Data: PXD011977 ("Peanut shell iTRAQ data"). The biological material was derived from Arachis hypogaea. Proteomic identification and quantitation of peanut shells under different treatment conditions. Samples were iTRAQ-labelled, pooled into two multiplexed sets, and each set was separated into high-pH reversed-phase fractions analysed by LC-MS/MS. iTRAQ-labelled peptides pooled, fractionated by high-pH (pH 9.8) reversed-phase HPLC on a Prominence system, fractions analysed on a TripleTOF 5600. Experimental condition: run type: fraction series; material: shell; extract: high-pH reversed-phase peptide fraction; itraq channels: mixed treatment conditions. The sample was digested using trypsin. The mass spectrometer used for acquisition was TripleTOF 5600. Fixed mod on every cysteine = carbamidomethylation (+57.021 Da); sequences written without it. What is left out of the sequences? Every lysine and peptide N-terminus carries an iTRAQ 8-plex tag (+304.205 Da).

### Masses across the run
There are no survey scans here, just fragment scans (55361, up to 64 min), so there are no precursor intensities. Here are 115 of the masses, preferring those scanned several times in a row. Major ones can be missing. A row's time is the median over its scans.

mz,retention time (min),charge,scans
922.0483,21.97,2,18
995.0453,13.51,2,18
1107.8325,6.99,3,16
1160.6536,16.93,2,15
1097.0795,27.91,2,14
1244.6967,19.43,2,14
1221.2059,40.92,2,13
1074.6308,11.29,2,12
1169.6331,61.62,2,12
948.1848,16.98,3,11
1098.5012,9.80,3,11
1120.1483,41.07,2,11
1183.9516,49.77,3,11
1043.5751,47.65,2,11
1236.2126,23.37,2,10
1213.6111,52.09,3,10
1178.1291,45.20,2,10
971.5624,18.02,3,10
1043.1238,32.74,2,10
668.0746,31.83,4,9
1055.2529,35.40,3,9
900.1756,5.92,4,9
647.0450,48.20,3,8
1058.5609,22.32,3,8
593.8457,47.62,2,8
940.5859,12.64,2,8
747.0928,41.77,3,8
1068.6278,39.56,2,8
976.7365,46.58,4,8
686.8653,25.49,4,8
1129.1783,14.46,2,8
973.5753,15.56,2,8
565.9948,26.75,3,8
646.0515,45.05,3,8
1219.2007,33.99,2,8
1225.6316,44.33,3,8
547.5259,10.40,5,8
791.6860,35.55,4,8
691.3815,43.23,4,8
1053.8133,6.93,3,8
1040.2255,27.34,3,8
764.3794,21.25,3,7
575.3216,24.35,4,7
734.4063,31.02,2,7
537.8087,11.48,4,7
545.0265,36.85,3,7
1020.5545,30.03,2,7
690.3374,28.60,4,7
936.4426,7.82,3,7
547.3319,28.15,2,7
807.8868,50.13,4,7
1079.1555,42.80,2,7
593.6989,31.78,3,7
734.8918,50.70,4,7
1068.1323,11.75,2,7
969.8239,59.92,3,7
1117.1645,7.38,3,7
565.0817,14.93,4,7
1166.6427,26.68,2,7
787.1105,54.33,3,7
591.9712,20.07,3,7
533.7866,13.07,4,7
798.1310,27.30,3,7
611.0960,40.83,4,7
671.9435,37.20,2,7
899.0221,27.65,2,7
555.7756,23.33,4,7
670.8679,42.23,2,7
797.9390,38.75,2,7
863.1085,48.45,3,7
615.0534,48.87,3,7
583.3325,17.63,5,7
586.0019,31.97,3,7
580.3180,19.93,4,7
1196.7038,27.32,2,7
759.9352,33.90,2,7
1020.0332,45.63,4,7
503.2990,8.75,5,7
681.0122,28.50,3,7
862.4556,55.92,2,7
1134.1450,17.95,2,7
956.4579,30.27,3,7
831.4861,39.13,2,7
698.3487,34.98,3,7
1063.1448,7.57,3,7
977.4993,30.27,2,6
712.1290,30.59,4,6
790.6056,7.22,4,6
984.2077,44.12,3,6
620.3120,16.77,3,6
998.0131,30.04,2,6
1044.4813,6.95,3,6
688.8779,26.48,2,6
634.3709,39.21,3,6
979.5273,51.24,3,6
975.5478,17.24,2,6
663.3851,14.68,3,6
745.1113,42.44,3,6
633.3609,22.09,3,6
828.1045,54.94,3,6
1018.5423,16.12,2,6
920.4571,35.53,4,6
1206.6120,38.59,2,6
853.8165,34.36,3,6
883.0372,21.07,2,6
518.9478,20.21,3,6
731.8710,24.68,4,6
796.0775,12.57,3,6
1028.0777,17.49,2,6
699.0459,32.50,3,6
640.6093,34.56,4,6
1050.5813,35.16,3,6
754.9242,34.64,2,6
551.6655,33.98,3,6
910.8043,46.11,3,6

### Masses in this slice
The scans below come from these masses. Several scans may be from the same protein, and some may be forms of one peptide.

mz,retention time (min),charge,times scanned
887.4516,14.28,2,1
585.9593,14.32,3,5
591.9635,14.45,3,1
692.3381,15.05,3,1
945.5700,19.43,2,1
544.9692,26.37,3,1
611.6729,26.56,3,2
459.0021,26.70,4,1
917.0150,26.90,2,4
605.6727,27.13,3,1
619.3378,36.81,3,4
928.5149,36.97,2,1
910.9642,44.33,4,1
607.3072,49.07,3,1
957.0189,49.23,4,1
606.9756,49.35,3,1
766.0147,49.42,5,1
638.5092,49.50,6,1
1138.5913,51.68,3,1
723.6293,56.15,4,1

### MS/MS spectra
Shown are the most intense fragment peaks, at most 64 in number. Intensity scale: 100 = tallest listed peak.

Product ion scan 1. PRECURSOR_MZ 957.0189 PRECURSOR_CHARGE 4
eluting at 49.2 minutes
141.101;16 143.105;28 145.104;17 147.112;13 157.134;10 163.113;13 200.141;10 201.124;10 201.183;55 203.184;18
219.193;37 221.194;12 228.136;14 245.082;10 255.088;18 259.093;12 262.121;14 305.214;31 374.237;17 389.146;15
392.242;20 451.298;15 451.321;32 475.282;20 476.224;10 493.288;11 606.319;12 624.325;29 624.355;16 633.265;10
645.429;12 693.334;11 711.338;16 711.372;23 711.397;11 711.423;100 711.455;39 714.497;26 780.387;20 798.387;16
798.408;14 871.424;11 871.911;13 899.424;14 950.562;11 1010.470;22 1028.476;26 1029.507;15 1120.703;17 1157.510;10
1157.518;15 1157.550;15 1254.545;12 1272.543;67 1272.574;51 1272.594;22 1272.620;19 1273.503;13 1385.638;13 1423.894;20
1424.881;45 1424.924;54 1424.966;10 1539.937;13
Fragment matches: y1 +K (451.321); y3 +PY (711.423); y7 (1424.924); y8 +D (1539.937); y11++ +FNV (950.562); b1 +S (392.242); b2 +T (493.288); b3 +M (624.325); b4 +S (711.372); b5 +S (798.387); b6 +T (899.424); b7 +E (1028.476); b8 +E (1157.518); b9 +D (1272.543); b10 +L (1385.638); b2-H2O (475.282); b3-H2O (606.319); b5-H2O (780.387); b7-H2O (1010.470); b9-H2O (1254.545)
Sequences that fit: {"STMSSTEEDLENIAIFNVDPALKPYK": 0.99}

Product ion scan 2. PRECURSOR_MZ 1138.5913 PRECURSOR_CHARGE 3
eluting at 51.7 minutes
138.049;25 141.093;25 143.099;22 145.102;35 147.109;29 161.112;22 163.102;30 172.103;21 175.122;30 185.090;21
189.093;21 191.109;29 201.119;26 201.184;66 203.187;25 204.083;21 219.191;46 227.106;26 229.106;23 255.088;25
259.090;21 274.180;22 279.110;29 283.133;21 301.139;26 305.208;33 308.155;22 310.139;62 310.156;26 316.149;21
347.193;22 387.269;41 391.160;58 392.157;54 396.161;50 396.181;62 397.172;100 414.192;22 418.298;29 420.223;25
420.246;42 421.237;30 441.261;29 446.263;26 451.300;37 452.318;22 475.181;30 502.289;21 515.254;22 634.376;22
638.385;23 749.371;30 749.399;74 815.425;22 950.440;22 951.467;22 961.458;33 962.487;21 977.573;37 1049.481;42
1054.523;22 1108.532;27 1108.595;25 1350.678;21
Fragment matches: -
Sequences that fit: unassigned

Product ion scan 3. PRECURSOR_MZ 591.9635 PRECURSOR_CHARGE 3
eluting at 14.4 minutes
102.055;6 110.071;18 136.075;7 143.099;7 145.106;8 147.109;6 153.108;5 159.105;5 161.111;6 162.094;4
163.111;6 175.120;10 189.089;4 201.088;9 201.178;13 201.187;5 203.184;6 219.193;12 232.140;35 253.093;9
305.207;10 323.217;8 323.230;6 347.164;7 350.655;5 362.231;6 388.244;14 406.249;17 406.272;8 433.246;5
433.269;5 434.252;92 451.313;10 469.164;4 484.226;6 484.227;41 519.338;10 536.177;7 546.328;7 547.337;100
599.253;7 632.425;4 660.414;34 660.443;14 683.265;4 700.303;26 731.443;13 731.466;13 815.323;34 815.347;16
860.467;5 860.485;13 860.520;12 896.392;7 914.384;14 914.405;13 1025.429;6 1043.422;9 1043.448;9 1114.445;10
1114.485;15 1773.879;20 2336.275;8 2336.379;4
Fragment matches: y1 +R (175.120); y2 +G (232.140); y3 +D (347.164); y4 +H (484.226); y5 +D (599.253); y6 +T (700.303); y6++ (350.655); y7 +D (815.323); y8 +V (914.405); y9 +E (1043.448); y10 +A (1114.485); b1 +E (434.252); b2 +I (547.337); b3 +I (660.414); b4 +A (731.466); b5 +E (860.520); y6-NH3 (683.265); y8-H2O (896.392); y9-H2O (1025.429); a2 (519.338); a3 (632.425); AE internal (201.088); DH internal (253.093); Imm-E (102.055); Imm-H (110.071)
Sequences that fit: {"EIIAEVDTDHDGR": 0.99}

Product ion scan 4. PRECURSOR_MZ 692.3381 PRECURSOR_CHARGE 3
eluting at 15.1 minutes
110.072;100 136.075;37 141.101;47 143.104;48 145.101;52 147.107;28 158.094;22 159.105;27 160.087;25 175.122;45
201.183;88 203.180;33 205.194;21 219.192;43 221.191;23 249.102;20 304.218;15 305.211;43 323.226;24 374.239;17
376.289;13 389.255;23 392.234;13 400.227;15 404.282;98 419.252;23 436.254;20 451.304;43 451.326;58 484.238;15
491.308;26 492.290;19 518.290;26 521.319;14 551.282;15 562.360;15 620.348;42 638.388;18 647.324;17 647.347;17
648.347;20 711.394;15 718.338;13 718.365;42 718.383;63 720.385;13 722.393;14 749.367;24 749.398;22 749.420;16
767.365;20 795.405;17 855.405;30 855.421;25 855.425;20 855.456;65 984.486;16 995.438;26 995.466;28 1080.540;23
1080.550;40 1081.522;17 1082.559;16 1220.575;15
Fragment matches: y1 +R (175.122); y3 +TL (389.255); y4 +E (518.290); y5 +E (647.347); y6 +A (718.365); y7 +H (855.425); y9 +PQ (1080.540); b1 +V (404.282); b2 +S (491.308); b3 +E (620.348); b4 +E (749.398); b6 +MD (995.466); b8 +PQ (1220.575); y1-NH3 (158.094); a1 (376.289); Imm-H (110.072); whole tag (305.211)
Sequences that fit: {"VSEEMDPQHAEETLR": 0.99}

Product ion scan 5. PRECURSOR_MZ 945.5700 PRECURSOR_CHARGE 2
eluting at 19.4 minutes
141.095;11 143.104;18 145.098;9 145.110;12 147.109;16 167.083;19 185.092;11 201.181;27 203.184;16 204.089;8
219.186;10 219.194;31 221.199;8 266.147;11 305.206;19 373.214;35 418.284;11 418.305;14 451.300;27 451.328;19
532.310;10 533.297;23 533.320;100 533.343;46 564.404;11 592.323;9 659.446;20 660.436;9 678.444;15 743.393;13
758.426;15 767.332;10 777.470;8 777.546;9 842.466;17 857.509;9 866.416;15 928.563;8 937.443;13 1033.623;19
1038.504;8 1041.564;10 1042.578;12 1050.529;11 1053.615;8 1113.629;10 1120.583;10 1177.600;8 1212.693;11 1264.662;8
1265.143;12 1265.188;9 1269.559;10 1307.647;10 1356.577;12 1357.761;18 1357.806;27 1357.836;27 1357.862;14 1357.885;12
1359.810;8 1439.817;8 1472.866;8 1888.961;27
Fragment matches: y2 +LK (564.404); y3 +N (678.444); y8 (1033.623); y11 +PQV (1357.806); y12 +D (1472.866); b2 +LD (533.320); b4 +PQ (758.426); b5 +V (857.509); b8 +AGG (1042.578); b9 +A (1113.629); b10 +V (1212.693); b12 +NL (1439.817); y3-H2O (660.436)
Sequences that fit: {"LDPQVAGGAVNLK": 0.99}

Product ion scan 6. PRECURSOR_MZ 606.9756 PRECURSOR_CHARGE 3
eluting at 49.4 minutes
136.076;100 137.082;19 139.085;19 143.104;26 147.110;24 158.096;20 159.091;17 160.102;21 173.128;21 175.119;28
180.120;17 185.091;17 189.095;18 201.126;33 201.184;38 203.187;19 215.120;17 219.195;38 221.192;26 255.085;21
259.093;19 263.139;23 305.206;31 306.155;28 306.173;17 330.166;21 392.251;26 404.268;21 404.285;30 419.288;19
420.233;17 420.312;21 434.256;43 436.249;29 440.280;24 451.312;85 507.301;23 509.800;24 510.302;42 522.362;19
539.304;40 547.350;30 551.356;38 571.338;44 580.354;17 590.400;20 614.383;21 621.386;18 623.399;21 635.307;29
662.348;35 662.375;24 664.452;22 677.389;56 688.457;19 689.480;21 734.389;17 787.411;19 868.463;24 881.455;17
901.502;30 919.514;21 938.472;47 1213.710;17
Fragment matches: y1 +R (175.119); y2 +M (306.155); y5 +TID (635.307); y6 +V (734.389); y7 +F (881.455); b1 +E (434.256); b2 +L (547.350); b3 +D (662.375); b5 +FE (938.472)
Sequences that fit: {"ELDFEFVTIDMR": 0.99}

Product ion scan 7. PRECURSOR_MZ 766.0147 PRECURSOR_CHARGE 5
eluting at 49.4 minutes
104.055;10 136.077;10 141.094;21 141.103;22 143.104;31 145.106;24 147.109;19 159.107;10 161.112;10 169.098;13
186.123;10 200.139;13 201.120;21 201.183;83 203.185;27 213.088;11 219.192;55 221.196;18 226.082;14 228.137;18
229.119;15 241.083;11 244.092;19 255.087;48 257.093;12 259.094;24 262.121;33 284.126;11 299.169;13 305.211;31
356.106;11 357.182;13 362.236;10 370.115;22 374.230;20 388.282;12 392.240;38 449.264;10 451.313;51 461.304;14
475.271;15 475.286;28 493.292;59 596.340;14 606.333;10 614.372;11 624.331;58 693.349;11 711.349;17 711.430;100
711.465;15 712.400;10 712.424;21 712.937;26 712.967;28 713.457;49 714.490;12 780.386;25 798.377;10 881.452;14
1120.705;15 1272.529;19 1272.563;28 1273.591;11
Fragment matches: y1 +K (451.313); y2 +Y (614.372); y3 +P (711.430); y7++ (712.967); b1 +S (392.240); b2 +T (493.292); b3 +M (624.331); b9 (1272.563); b2-H2O (475.286); b3-H2O (606.333); b4-H2O (693.349); b5-H2O (780.386); a3 (596.340); NIA internal (299.169); Imm-M (104.055); Imm-Y (136.077); whole tag (305.211)
Sequences that fit: {"STMSSTEEDLENIAIFNVDPALKPYK as its M+1 isotope": 0.60, "STMSSTEEDLEN[Deamidated]IAIFNVDPALKPYK": 0.15, "STMSSTEEDLENIAIFN[Deamidated]VDPALKPYK": 0.15}
The 1 Da shift has two readings: isotope or deamidation.

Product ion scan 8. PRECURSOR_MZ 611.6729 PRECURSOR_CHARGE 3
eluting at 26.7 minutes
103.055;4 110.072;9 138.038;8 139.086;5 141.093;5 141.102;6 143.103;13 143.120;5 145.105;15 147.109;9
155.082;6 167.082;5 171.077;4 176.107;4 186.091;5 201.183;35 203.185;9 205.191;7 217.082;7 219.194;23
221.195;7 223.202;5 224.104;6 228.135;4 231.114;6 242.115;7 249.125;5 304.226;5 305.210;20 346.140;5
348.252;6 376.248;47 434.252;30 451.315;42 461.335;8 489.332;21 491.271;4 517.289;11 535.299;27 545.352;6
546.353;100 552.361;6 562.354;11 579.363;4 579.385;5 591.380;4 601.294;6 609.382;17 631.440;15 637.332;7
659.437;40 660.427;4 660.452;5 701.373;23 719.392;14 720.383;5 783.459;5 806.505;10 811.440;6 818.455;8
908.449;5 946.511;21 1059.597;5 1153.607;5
Fragment matches: y1 +K (451.315); y2 +T (552.361); y3 +G (609.382); y5 +SD (811.440); b1 +A (376.248); b2 +L (489.332); b3 +G (546.353); b4 +I (659.437); b5 +F (806.505); y6-H2O (908.449); y11-H2O++ (720.383); a1 (348.252); a2 (461.335); a4 (631.440); TD internal (217.082); whole tag (305.210)
Sequences that fit: {"ALGIFTDSDGTK": 0.99}
Apparently also in the isolation window: ETPSVAGIINPGSEGFQK (4+), giving b2 (535.299); y4 (783.459); b5 (818.455); b7 (946.511); b8 (1059.597); y8 (1153.607)

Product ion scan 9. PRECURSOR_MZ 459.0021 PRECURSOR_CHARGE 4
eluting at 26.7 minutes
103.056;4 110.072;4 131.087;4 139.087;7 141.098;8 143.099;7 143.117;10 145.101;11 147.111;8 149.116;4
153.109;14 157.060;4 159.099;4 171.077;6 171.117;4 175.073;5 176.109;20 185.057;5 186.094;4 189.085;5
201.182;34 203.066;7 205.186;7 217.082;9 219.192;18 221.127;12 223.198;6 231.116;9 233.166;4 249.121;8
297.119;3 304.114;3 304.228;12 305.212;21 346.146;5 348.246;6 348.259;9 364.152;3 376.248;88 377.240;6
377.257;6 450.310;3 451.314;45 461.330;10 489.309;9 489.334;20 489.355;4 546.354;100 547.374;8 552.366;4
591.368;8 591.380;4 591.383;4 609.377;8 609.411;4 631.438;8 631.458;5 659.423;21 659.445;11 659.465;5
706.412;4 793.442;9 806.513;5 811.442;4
The same neutral mass as scan 8, in a different charge state and at about the same time. Shared peaks include that scan's b2, b3, b4, b5, y1, y2, y3 and y5.
Fragment matches: y1 +K (451.314); y2 +T (552.366); y3 +G (609.377); y5 +SD (811.442); b1 +A (376.248); b2 +L (489.334); b3 +G (546.354); b4 +I (659.445); b5 +F (806.513); y3-H2O (591.380); y4-H2O (706.412); y5-H2O (793.442); a1 (348.259); a2 (461.330); DS-CO internal (175.073); DS-H2O internal (185.057); TD-CO internal (189.085); DS internal (203.066); TD internal (217.082); FT-CO internal (221.127); FT internal (249.121); TDS internal (304.114); FTD internal (364.152); whole tag (305.212)
Sequences that fit: {"ALGIFTDSDGTK": 0.99}

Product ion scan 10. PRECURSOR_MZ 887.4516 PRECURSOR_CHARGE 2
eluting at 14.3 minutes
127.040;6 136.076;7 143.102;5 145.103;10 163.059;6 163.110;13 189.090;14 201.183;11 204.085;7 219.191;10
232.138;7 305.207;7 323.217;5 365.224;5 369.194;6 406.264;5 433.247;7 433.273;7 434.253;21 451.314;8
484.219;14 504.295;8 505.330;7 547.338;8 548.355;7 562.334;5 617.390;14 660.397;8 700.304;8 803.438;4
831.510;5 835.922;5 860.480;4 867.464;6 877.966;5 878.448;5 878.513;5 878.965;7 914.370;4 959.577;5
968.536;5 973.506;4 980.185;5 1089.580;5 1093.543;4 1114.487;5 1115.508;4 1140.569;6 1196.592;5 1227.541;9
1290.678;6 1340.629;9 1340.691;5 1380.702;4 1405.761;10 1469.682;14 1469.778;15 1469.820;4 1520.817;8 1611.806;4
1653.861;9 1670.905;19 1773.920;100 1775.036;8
Same neutral mass as scan 3, in a different charge state and at about the same time. Recurring here: that scan's b1, b2, y2, y4, y6 and y10.
Fragment matches: y2 +GR (232.138); y4 +HD (484.219); y6 +TD (700.304); y10 (1114.487); y11 +I (1227.541); y12 +I (1340.629); b1 +E (434.253); b2 +I (547.338); b6 (959.577); b9 +DTD (1290.678); a1 (406.264); precursor-H2O++ (878.448)
Sequences that fit: {"EIIAEVDTDHDGR": 0.99}

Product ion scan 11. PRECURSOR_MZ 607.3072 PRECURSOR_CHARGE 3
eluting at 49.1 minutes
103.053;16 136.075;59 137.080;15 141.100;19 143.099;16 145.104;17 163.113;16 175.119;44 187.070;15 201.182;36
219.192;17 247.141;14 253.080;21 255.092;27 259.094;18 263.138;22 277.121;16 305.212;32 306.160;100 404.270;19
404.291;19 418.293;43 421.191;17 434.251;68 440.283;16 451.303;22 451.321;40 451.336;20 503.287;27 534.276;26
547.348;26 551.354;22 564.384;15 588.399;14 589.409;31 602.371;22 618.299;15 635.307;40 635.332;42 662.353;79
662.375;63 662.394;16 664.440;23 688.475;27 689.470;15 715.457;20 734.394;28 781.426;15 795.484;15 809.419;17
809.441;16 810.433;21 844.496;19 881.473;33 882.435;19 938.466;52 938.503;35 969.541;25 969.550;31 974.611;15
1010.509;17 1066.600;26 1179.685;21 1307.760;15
Fragment matches: y1 +R (175.119); y2 +M (306.160); y3 +D (421.191); y4 +I (534.276); y5 +T (635.307); y6 +V (734.394); y7 +F (881.473); y8 +E (1010.509); b1 +E (434.251); b2 +L (547.348); b3 +D (662.375); b4 +F (809.441); b5 +E (938.466); y5-NH3 (618.299)
Sequences that fit: {"ELDFEFVTIDMR as its M+1 isotope": 0.99}

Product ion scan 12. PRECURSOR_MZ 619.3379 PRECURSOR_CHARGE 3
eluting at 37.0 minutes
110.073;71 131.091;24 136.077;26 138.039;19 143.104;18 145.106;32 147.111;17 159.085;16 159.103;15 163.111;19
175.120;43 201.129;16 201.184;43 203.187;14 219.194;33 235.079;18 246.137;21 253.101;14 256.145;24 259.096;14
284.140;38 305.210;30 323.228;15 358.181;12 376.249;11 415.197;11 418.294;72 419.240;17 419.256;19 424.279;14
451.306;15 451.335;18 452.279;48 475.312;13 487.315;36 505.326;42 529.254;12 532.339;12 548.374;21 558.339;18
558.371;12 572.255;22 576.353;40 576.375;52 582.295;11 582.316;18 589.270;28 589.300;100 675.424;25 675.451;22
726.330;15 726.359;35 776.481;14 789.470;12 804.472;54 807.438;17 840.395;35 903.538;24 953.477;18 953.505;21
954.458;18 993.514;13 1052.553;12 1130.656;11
Fragment matches: y1 +R (175.120); y4 +PWM (589.300); y5 +H (726.359); y6 +N (840.395); y7 +L (953.477); y8 +V (1052.553); b1 +L (418.294); b2 +S (505.326); b3 +A (576.375); b4 +V (675.424); b5 +E (804.472); b6 +V (903.538); b8 +LN (1130.656); y4-NH3 (572.255); y9-H2O++ (582.295); b2-H2O (487.315); a3 (548.374); a5 (776.481); PW-CO internal (256.145); PW internal (284.140); Imm-H (110.073); whole tag (305.210)
Sequences that fit: {"LSAVEVLNHPWMR": 0.99}

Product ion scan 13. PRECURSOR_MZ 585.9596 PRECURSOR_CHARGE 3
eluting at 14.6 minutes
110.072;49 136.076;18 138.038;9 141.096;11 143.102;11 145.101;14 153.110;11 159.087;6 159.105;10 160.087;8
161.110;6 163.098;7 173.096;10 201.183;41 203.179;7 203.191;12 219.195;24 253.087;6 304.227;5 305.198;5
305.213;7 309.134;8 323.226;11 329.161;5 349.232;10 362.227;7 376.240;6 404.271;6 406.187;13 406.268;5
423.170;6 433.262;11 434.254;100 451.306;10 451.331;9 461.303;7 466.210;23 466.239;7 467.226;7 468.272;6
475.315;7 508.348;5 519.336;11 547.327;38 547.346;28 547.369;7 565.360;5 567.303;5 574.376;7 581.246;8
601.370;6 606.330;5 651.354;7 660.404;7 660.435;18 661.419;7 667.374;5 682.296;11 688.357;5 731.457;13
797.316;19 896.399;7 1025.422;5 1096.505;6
Against scan 3, this peptide measures about 18.01 Da lighter. Recurring here: that scan's b1, b2 and b4. Moved by the same mass: that scan's y3 to 329.161, y4 to 466.210, y5 to 581.246, y6 to 682.296, y7 to 797.316.
Fragment matches: y3 +D[Dehydrated]GR (329.161); y4 +H (466.210); y5 +D (581.246); y6 +T (682.296); y7 +D (797.316); y8 +V (896.399); y9 +E (1025.422); b1 +E (434.254); b2 +I (547.346); b3 +I (660.435); b4 +A (731.457); a1 (406.268); a2 (519.336); Imm-H (110.072); whole tag (305.213)
Sequences that fit: {"EIIAEVDTDHD[Dehydrated]GR": 0.85}

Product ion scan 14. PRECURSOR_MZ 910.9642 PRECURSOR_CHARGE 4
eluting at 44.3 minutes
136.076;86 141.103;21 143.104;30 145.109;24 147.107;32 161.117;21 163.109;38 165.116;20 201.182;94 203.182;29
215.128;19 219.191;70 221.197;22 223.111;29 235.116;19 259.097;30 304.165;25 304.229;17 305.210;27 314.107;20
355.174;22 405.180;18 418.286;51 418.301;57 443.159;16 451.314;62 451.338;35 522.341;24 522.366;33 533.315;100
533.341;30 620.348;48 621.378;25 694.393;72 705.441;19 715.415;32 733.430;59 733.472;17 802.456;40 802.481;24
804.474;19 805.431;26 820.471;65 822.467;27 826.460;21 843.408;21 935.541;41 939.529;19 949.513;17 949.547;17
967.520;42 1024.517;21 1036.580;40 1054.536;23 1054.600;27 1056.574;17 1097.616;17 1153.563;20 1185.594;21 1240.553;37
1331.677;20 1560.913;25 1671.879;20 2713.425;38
Fragment matches: y1 +K (451.314); y2 +A (522.366); y9++ (620.348); b1 +L (418.301); b4 +VSE (733.430); b5 +S (820.471); b5-H2O (802.456); a4 (705.441); whole tag (305.210)
Sequences that fit: {"LVSESNDADVSLIELSDVPGGAEGFELAAK": 0.55}

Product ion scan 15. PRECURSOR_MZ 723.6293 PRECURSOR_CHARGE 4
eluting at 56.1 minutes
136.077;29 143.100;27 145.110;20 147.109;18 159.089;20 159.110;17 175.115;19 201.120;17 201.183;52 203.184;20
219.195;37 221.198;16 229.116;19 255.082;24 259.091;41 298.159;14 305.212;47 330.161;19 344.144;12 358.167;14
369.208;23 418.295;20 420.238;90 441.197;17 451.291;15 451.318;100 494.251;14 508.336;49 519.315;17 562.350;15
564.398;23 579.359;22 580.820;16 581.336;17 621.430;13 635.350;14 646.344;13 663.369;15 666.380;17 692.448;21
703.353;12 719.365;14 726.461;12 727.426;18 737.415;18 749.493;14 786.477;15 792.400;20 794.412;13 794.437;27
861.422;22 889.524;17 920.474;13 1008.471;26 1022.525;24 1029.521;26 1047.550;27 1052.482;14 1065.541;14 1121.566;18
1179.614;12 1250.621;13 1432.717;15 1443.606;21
Fragment matches: y1 +K (451.318); y2 +G (508.336); y3 +I (621.430); y4 +Q (749.493); y7 +DWE (1179.614); b1 +D (420.238); b3 +PE (646.344); b5 +SQ (861.422); b7 +FL (1121.566); b8 +E (1250.621); b10-H2O (1432.717); precursor-NH3++++ (719.365); Imm-Y (136.077); Imm-W (159.089); whole tag (305.212)
Sequences that fit: {"DPESQFLELSVYDWEQIGK": 0.99}

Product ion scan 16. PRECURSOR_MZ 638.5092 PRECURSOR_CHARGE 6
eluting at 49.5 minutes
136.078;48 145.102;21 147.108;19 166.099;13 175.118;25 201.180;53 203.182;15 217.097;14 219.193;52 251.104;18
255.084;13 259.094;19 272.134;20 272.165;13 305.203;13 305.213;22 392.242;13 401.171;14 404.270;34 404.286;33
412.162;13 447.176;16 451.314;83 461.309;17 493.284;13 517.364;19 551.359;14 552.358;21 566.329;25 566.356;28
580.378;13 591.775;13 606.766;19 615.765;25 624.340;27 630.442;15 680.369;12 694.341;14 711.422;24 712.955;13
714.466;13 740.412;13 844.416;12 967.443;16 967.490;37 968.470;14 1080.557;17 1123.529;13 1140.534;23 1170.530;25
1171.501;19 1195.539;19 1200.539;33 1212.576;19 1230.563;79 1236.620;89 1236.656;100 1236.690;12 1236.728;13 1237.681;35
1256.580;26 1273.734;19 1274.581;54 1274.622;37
Fragment matches: -
Sequences that fit: unidentified

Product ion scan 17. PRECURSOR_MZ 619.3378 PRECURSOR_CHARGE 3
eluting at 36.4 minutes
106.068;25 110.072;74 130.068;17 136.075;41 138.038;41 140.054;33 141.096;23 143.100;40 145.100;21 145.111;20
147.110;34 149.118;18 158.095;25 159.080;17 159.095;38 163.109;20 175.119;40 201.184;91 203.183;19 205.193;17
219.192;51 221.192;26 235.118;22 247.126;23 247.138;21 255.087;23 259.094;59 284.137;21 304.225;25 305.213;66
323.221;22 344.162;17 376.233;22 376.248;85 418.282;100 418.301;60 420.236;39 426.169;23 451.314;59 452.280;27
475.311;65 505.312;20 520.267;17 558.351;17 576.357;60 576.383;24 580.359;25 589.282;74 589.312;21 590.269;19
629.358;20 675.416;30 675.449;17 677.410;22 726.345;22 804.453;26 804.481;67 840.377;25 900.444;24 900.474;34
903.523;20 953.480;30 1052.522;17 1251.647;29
The same precursor as scan 12. Shared peaks include scan 12's b1, b5, y1, y5, y6 and y7.
Fragment matches: y1 +R (175.119); y4 +PWM (589.282); y5 +H (726.345); y6 +N (840.377); y7 +L (953.480); b1 +L (418.301); b3 +SA (576.357); b5 +VE (804.481); y1-NH3 (158.095); b3-H2O (558.351); Imm-H (110.072); whole tag (305.213)
Sequences that fit: {"LSAVEVLNHPWMR": 0.99}

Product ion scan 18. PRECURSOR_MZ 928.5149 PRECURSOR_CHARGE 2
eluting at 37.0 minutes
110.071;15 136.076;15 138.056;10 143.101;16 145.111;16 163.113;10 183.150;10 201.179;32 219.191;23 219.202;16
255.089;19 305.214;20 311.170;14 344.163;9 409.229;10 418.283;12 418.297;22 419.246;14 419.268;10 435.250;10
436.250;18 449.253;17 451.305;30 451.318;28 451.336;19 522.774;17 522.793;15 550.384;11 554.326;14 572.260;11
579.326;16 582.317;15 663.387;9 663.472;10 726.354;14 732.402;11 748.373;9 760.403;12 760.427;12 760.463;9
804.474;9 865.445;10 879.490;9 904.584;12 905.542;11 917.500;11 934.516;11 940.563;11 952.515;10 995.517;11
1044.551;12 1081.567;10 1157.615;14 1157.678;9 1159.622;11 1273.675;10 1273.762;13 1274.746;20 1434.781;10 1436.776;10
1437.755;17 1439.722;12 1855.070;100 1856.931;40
The same neutral mass as scan 12, at another charge and at about the same time. The peaks in common include scan 12's b1, b5 and y5.
Fragment matches: y5 (726.354); b1 +L (418.297); b5 (804.474); y4-NH3 (572.260); Imm-H (110.071); whole tag (305.214)
Sequences that fit: {"LSAVEVLNHPWMR": 0.75}

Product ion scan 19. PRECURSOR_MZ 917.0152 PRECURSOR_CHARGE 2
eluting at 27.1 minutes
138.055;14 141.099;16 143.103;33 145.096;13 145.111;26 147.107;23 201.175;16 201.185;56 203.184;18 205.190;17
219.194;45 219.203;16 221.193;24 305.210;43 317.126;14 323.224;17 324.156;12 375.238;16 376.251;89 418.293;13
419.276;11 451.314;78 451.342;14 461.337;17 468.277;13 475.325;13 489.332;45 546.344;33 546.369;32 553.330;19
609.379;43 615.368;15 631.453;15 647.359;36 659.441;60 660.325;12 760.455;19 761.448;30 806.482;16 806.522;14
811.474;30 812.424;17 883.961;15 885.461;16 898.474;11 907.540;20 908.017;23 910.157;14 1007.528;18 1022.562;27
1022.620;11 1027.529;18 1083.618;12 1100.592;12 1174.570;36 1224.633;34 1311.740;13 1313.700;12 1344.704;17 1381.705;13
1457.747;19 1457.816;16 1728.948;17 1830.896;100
Same neutral mass as scan 8, in a different charge state and at about the same time. Recurring here: scan 8's b1, b2, b3, b4, b5, y1 and y3.
Fragment matches: y1 +K (451.314); y3 +GT (609.379); y7 (1027.529); y8 +F (1174.570); y10 +GI (1344.704); y11 +L (1457.747); b1 +A (376.251); b2 +L (489.332); b3 +G (546.344); b4 +I (659.441); b5 +F (806.522); b6 +T (907.540); b7 +D (1022.562); b9 +SD (1224.633); a2 (461.337); precursor-H2O++ (908.017); whole tag (305.210)
Sequences that fit: {"ALGIFTDSDGTK": 0.99}

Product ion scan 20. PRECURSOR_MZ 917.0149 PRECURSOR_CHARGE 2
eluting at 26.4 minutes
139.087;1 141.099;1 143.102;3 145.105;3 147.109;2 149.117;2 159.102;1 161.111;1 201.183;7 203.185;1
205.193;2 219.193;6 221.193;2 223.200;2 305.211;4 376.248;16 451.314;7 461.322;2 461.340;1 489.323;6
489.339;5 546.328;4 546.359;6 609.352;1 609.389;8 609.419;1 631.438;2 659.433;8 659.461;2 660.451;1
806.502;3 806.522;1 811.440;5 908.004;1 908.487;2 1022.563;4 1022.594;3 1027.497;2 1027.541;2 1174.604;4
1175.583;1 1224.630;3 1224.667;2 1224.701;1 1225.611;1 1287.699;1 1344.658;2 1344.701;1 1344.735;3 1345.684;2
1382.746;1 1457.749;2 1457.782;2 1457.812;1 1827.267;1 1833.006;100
Same precursor as scan 19. Shared peaks include scan 19's b1, b2, b4, b9, y1, y3, y7 and y10.
Fragment matches: y1 +K (451.314); y3 +GT (609.389); y5 +SD (811.440); y7 +TD (1027.541); y8 +F (1174.604); y10 +GI (1344.701); y11 +L (1457.782); b1 +A (376.248); b2 +L (489.339); b3 +G (546.359); b4 +I (659.433); b5 +F (806.502); b7 +TD (1022.594); b9 +SD (1224.630); a2 (461.340); precursor-H2O++ (908.004); precursor-NH3++ (908.487); whole tag (305.211)
Sequences that fit: {"ALGIFTDSDGTK": 0.99}

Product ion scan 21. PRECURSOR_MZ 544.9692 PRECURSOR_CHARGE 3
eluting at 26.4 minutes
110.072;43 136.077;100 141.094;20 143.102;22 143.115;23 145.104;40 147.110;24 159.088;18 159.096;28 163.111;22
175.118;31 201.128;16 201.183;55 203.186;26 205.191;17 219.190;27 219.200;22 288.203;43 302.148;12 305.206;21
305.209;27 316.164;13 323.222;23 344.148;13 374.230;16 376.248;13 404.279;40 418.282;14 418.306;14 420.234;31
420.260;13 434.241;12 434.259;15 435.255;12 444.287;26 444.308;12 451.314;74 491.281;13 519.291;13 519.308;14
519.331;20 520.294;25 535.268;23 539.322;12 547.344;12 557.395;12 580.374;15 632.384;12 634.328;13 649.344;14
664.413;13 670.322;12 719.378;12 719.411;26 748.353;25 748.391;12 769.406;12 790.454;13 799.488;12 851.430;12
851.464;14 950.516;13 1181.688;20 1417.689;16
Fragment matches: y1 +R (175.118); y4 +GLV (444.287); y8 (799.488); b1 +V (404.279); b2 +D (519.308); b3 +I (632.384); whole tag (305.209)
Sequences that fit: {"VDIDSGNALGLVR": 0.65}

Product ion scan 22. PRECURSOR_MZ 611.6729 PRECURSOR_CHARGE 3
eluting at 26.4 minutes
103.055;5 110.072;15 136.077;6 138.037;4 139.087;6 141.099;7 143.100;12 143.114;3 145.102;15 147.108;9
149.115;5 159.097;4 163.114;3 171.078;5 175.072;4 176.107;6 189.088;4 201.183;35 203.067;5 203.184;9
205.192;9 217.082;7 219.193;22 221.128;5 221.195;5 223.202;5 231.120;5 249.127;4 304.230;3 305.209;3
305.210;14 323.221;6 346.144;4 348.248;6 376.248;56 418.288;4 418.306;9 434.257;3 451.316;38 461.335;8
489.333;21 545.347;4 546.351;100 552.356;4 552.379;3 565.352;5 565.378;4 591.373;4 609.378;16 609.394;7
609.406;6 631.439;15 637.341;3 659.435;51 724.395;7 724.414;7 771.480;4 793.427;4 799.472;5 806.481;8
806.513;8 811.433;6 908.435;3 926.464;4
Same precursor as scan 8 and at about the same time. Shared peaks include scan 8's b2, b3, b4, b5, y1, y2, y3 and y5.
Fragment matches: y1 +K (451.316); y2 +T (552.356); y3 +G (609.394); y4 +D (724.414); y5 +S (811.433); y6 +D (926.464); b1 +A (376.248); b2 +L (489.333); b3 +G (546.351); b4 +I (659.435); b5 +F (806.513); y3-H2O (591.373); y5-H2O (793.427); a1 (348.248); a2 (461.335); a4 (631.439); DS-CO internal (175.072); TD-CO internal (189.088); DS internal (203.067); TD internal (217.082); whole tag (305.210)
Sequences that fit: {"ALGIFTDSDGTK": 0.99}

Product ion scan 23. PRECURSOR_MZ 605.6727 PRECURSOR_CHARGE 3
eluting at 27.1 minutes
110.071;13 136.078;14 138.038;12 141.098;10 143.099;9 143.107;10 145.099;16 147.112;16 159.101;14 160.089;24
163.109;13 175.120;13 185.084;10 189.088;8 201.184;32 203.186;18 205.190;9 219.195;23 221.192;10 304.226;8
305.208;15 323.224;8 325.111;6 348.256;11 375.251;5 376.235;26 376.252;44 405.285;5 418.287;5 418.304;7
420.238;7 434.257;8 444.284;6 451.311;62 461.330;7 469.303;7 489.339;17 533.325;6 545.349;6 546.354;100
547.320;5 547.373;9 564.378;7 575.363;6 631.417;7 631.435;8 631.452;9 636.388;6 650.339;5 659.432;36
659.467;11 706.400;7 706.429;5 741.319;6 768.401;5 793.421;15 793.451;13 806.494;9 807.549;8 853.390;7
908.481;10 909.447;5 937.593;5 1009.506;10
Fragment matches: y1 +K (451.311); y4 +D[Dehydrated]GT (706.400); y5 +S (793.421); y6 +D (908.481); y7 +T (1009.506); b1 +A (376.252); b2 +L (489.339); b3 +G (546.354); b4 +I (659.432); b5 +F (806.494); a1 (348.256); a2 (461.330)
Sequences that fit: {"ALGIFTDSD[Dehydrated]GTK": 0.50, "ALGIFTDSDGT[Dehydrated]K": 0.35}
The peaks do not settle the modification site.

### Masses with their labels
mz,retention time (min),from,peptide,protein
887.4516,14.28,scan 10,EIIAEVDTDHDGR,non-specific serine/threonine protein kinase (A0A445D743)
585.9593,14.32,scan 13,EIIAEVDTDHD[Dehydrated]GR,non-specific serine/threonine protein kinase (A0A445D743)
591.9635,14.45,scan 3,EIIAEVDTDHDGR,non-specific serine/threonine protein kinase (A0A445D743)
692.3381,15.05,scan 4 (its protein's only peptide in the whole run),VSEEMDPQHAEETLR,Thioesterase domain-containing protein (A0A445ADQ1) (rests on one peptide)
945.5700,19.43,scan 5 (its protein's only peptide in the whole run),LDPQVAGGAVNLK,C2H2-type domain-containing protein (A0A445AAQ1) (rests on one peptide)
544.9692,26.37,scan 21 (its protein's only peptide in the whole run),VDIDSGNALGLVR (uncertain),"RNase H type-1 domain-containing protein (A0A444WX62), if the peptide is right (rests on one peptide)"
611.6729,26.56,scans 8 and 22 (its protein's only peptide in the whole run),ALGIFTDSDGTK,Kunitz trypsin inhibitor 4 (B4UWB2) (rests on one peptide)
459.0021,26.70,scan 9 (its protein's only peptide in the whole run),ALGIFTDSDGTK,Kunitz trypsin inhibitor 4 (B4UWB2) (rests on one peptide)
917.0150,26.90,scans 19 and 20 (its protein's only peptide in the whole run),ALGIFTDSDGTK,Kunitz trypsin inhibitor 4 (B4UWB2) (rests on one peptide)
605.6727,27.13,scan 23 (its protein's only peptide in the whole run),ALGIFTDSD[Dehydrated]GTK (only a guess),"Kunitz trypsin inhibitor 4 (B4UWB2), if the peptide is right (rests on one peptide)"
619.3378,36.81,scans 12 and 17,LSAVEVLNHPWMR,non-specific serine/threonine protein kinase (A0A445D743)
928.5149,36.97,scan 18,LSAVEVLNHPWMR (uncertain),"non-specific serine/threonine protein kinase (A0A445D743), if the peptide is right"
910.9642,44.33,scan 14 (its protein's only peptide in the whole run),LVSESNDADVSLIELSDVPGGAEGFELAAK (uncertain),"BTB/POZ domain-containing protein (A0A444ZAI8), if the peptide is right (rests on one peptide)"
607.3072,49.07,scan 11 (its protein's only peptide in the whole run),ELDFEFVTIDMR as its M+1 isotope,glutathione transferase (A0A445E8V4) (rests on one peptide)
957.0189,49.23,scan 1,STMSSTEEDLENIAIFNVDPALKPYK,"1,4-alpha-glucan-branching enzyme 1, chloroplastic/amyloplastic (A0A445BRM6) (or a close relative)"
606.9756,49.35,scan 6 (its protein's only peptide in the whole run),ELDFEFVTIDMR,glutathione transferase (A0A445E8V4) (rests on one peptide)
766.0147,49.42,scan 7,STMSSTEEDLENIAIFNVDPALKPYK as its M+1 isotope (uncertain),"1,4-alpha-glucan-branching enzyme 1, chloroplastic/amyloplastic (A0A445BRM6) (or a close relative)"
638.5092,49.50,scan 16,not assigned,-
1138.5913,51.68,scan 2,not assigned,-
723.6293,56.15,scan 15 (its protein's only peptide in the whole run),DPESQFLELSVYDWEQIGK,Synaptotagmin-2 (A0A445CJT8) (rests on one peptide)

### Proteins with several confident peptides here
- Scans 3, 10, 12, 13 and 17: 2 peptides of non-specific serine/threonine protein kinase (Ahy_A05g024677, A0A445D743). These scans cover residues 318-330 and 485-497 of its 589 residues. Scan 18 may belong here too.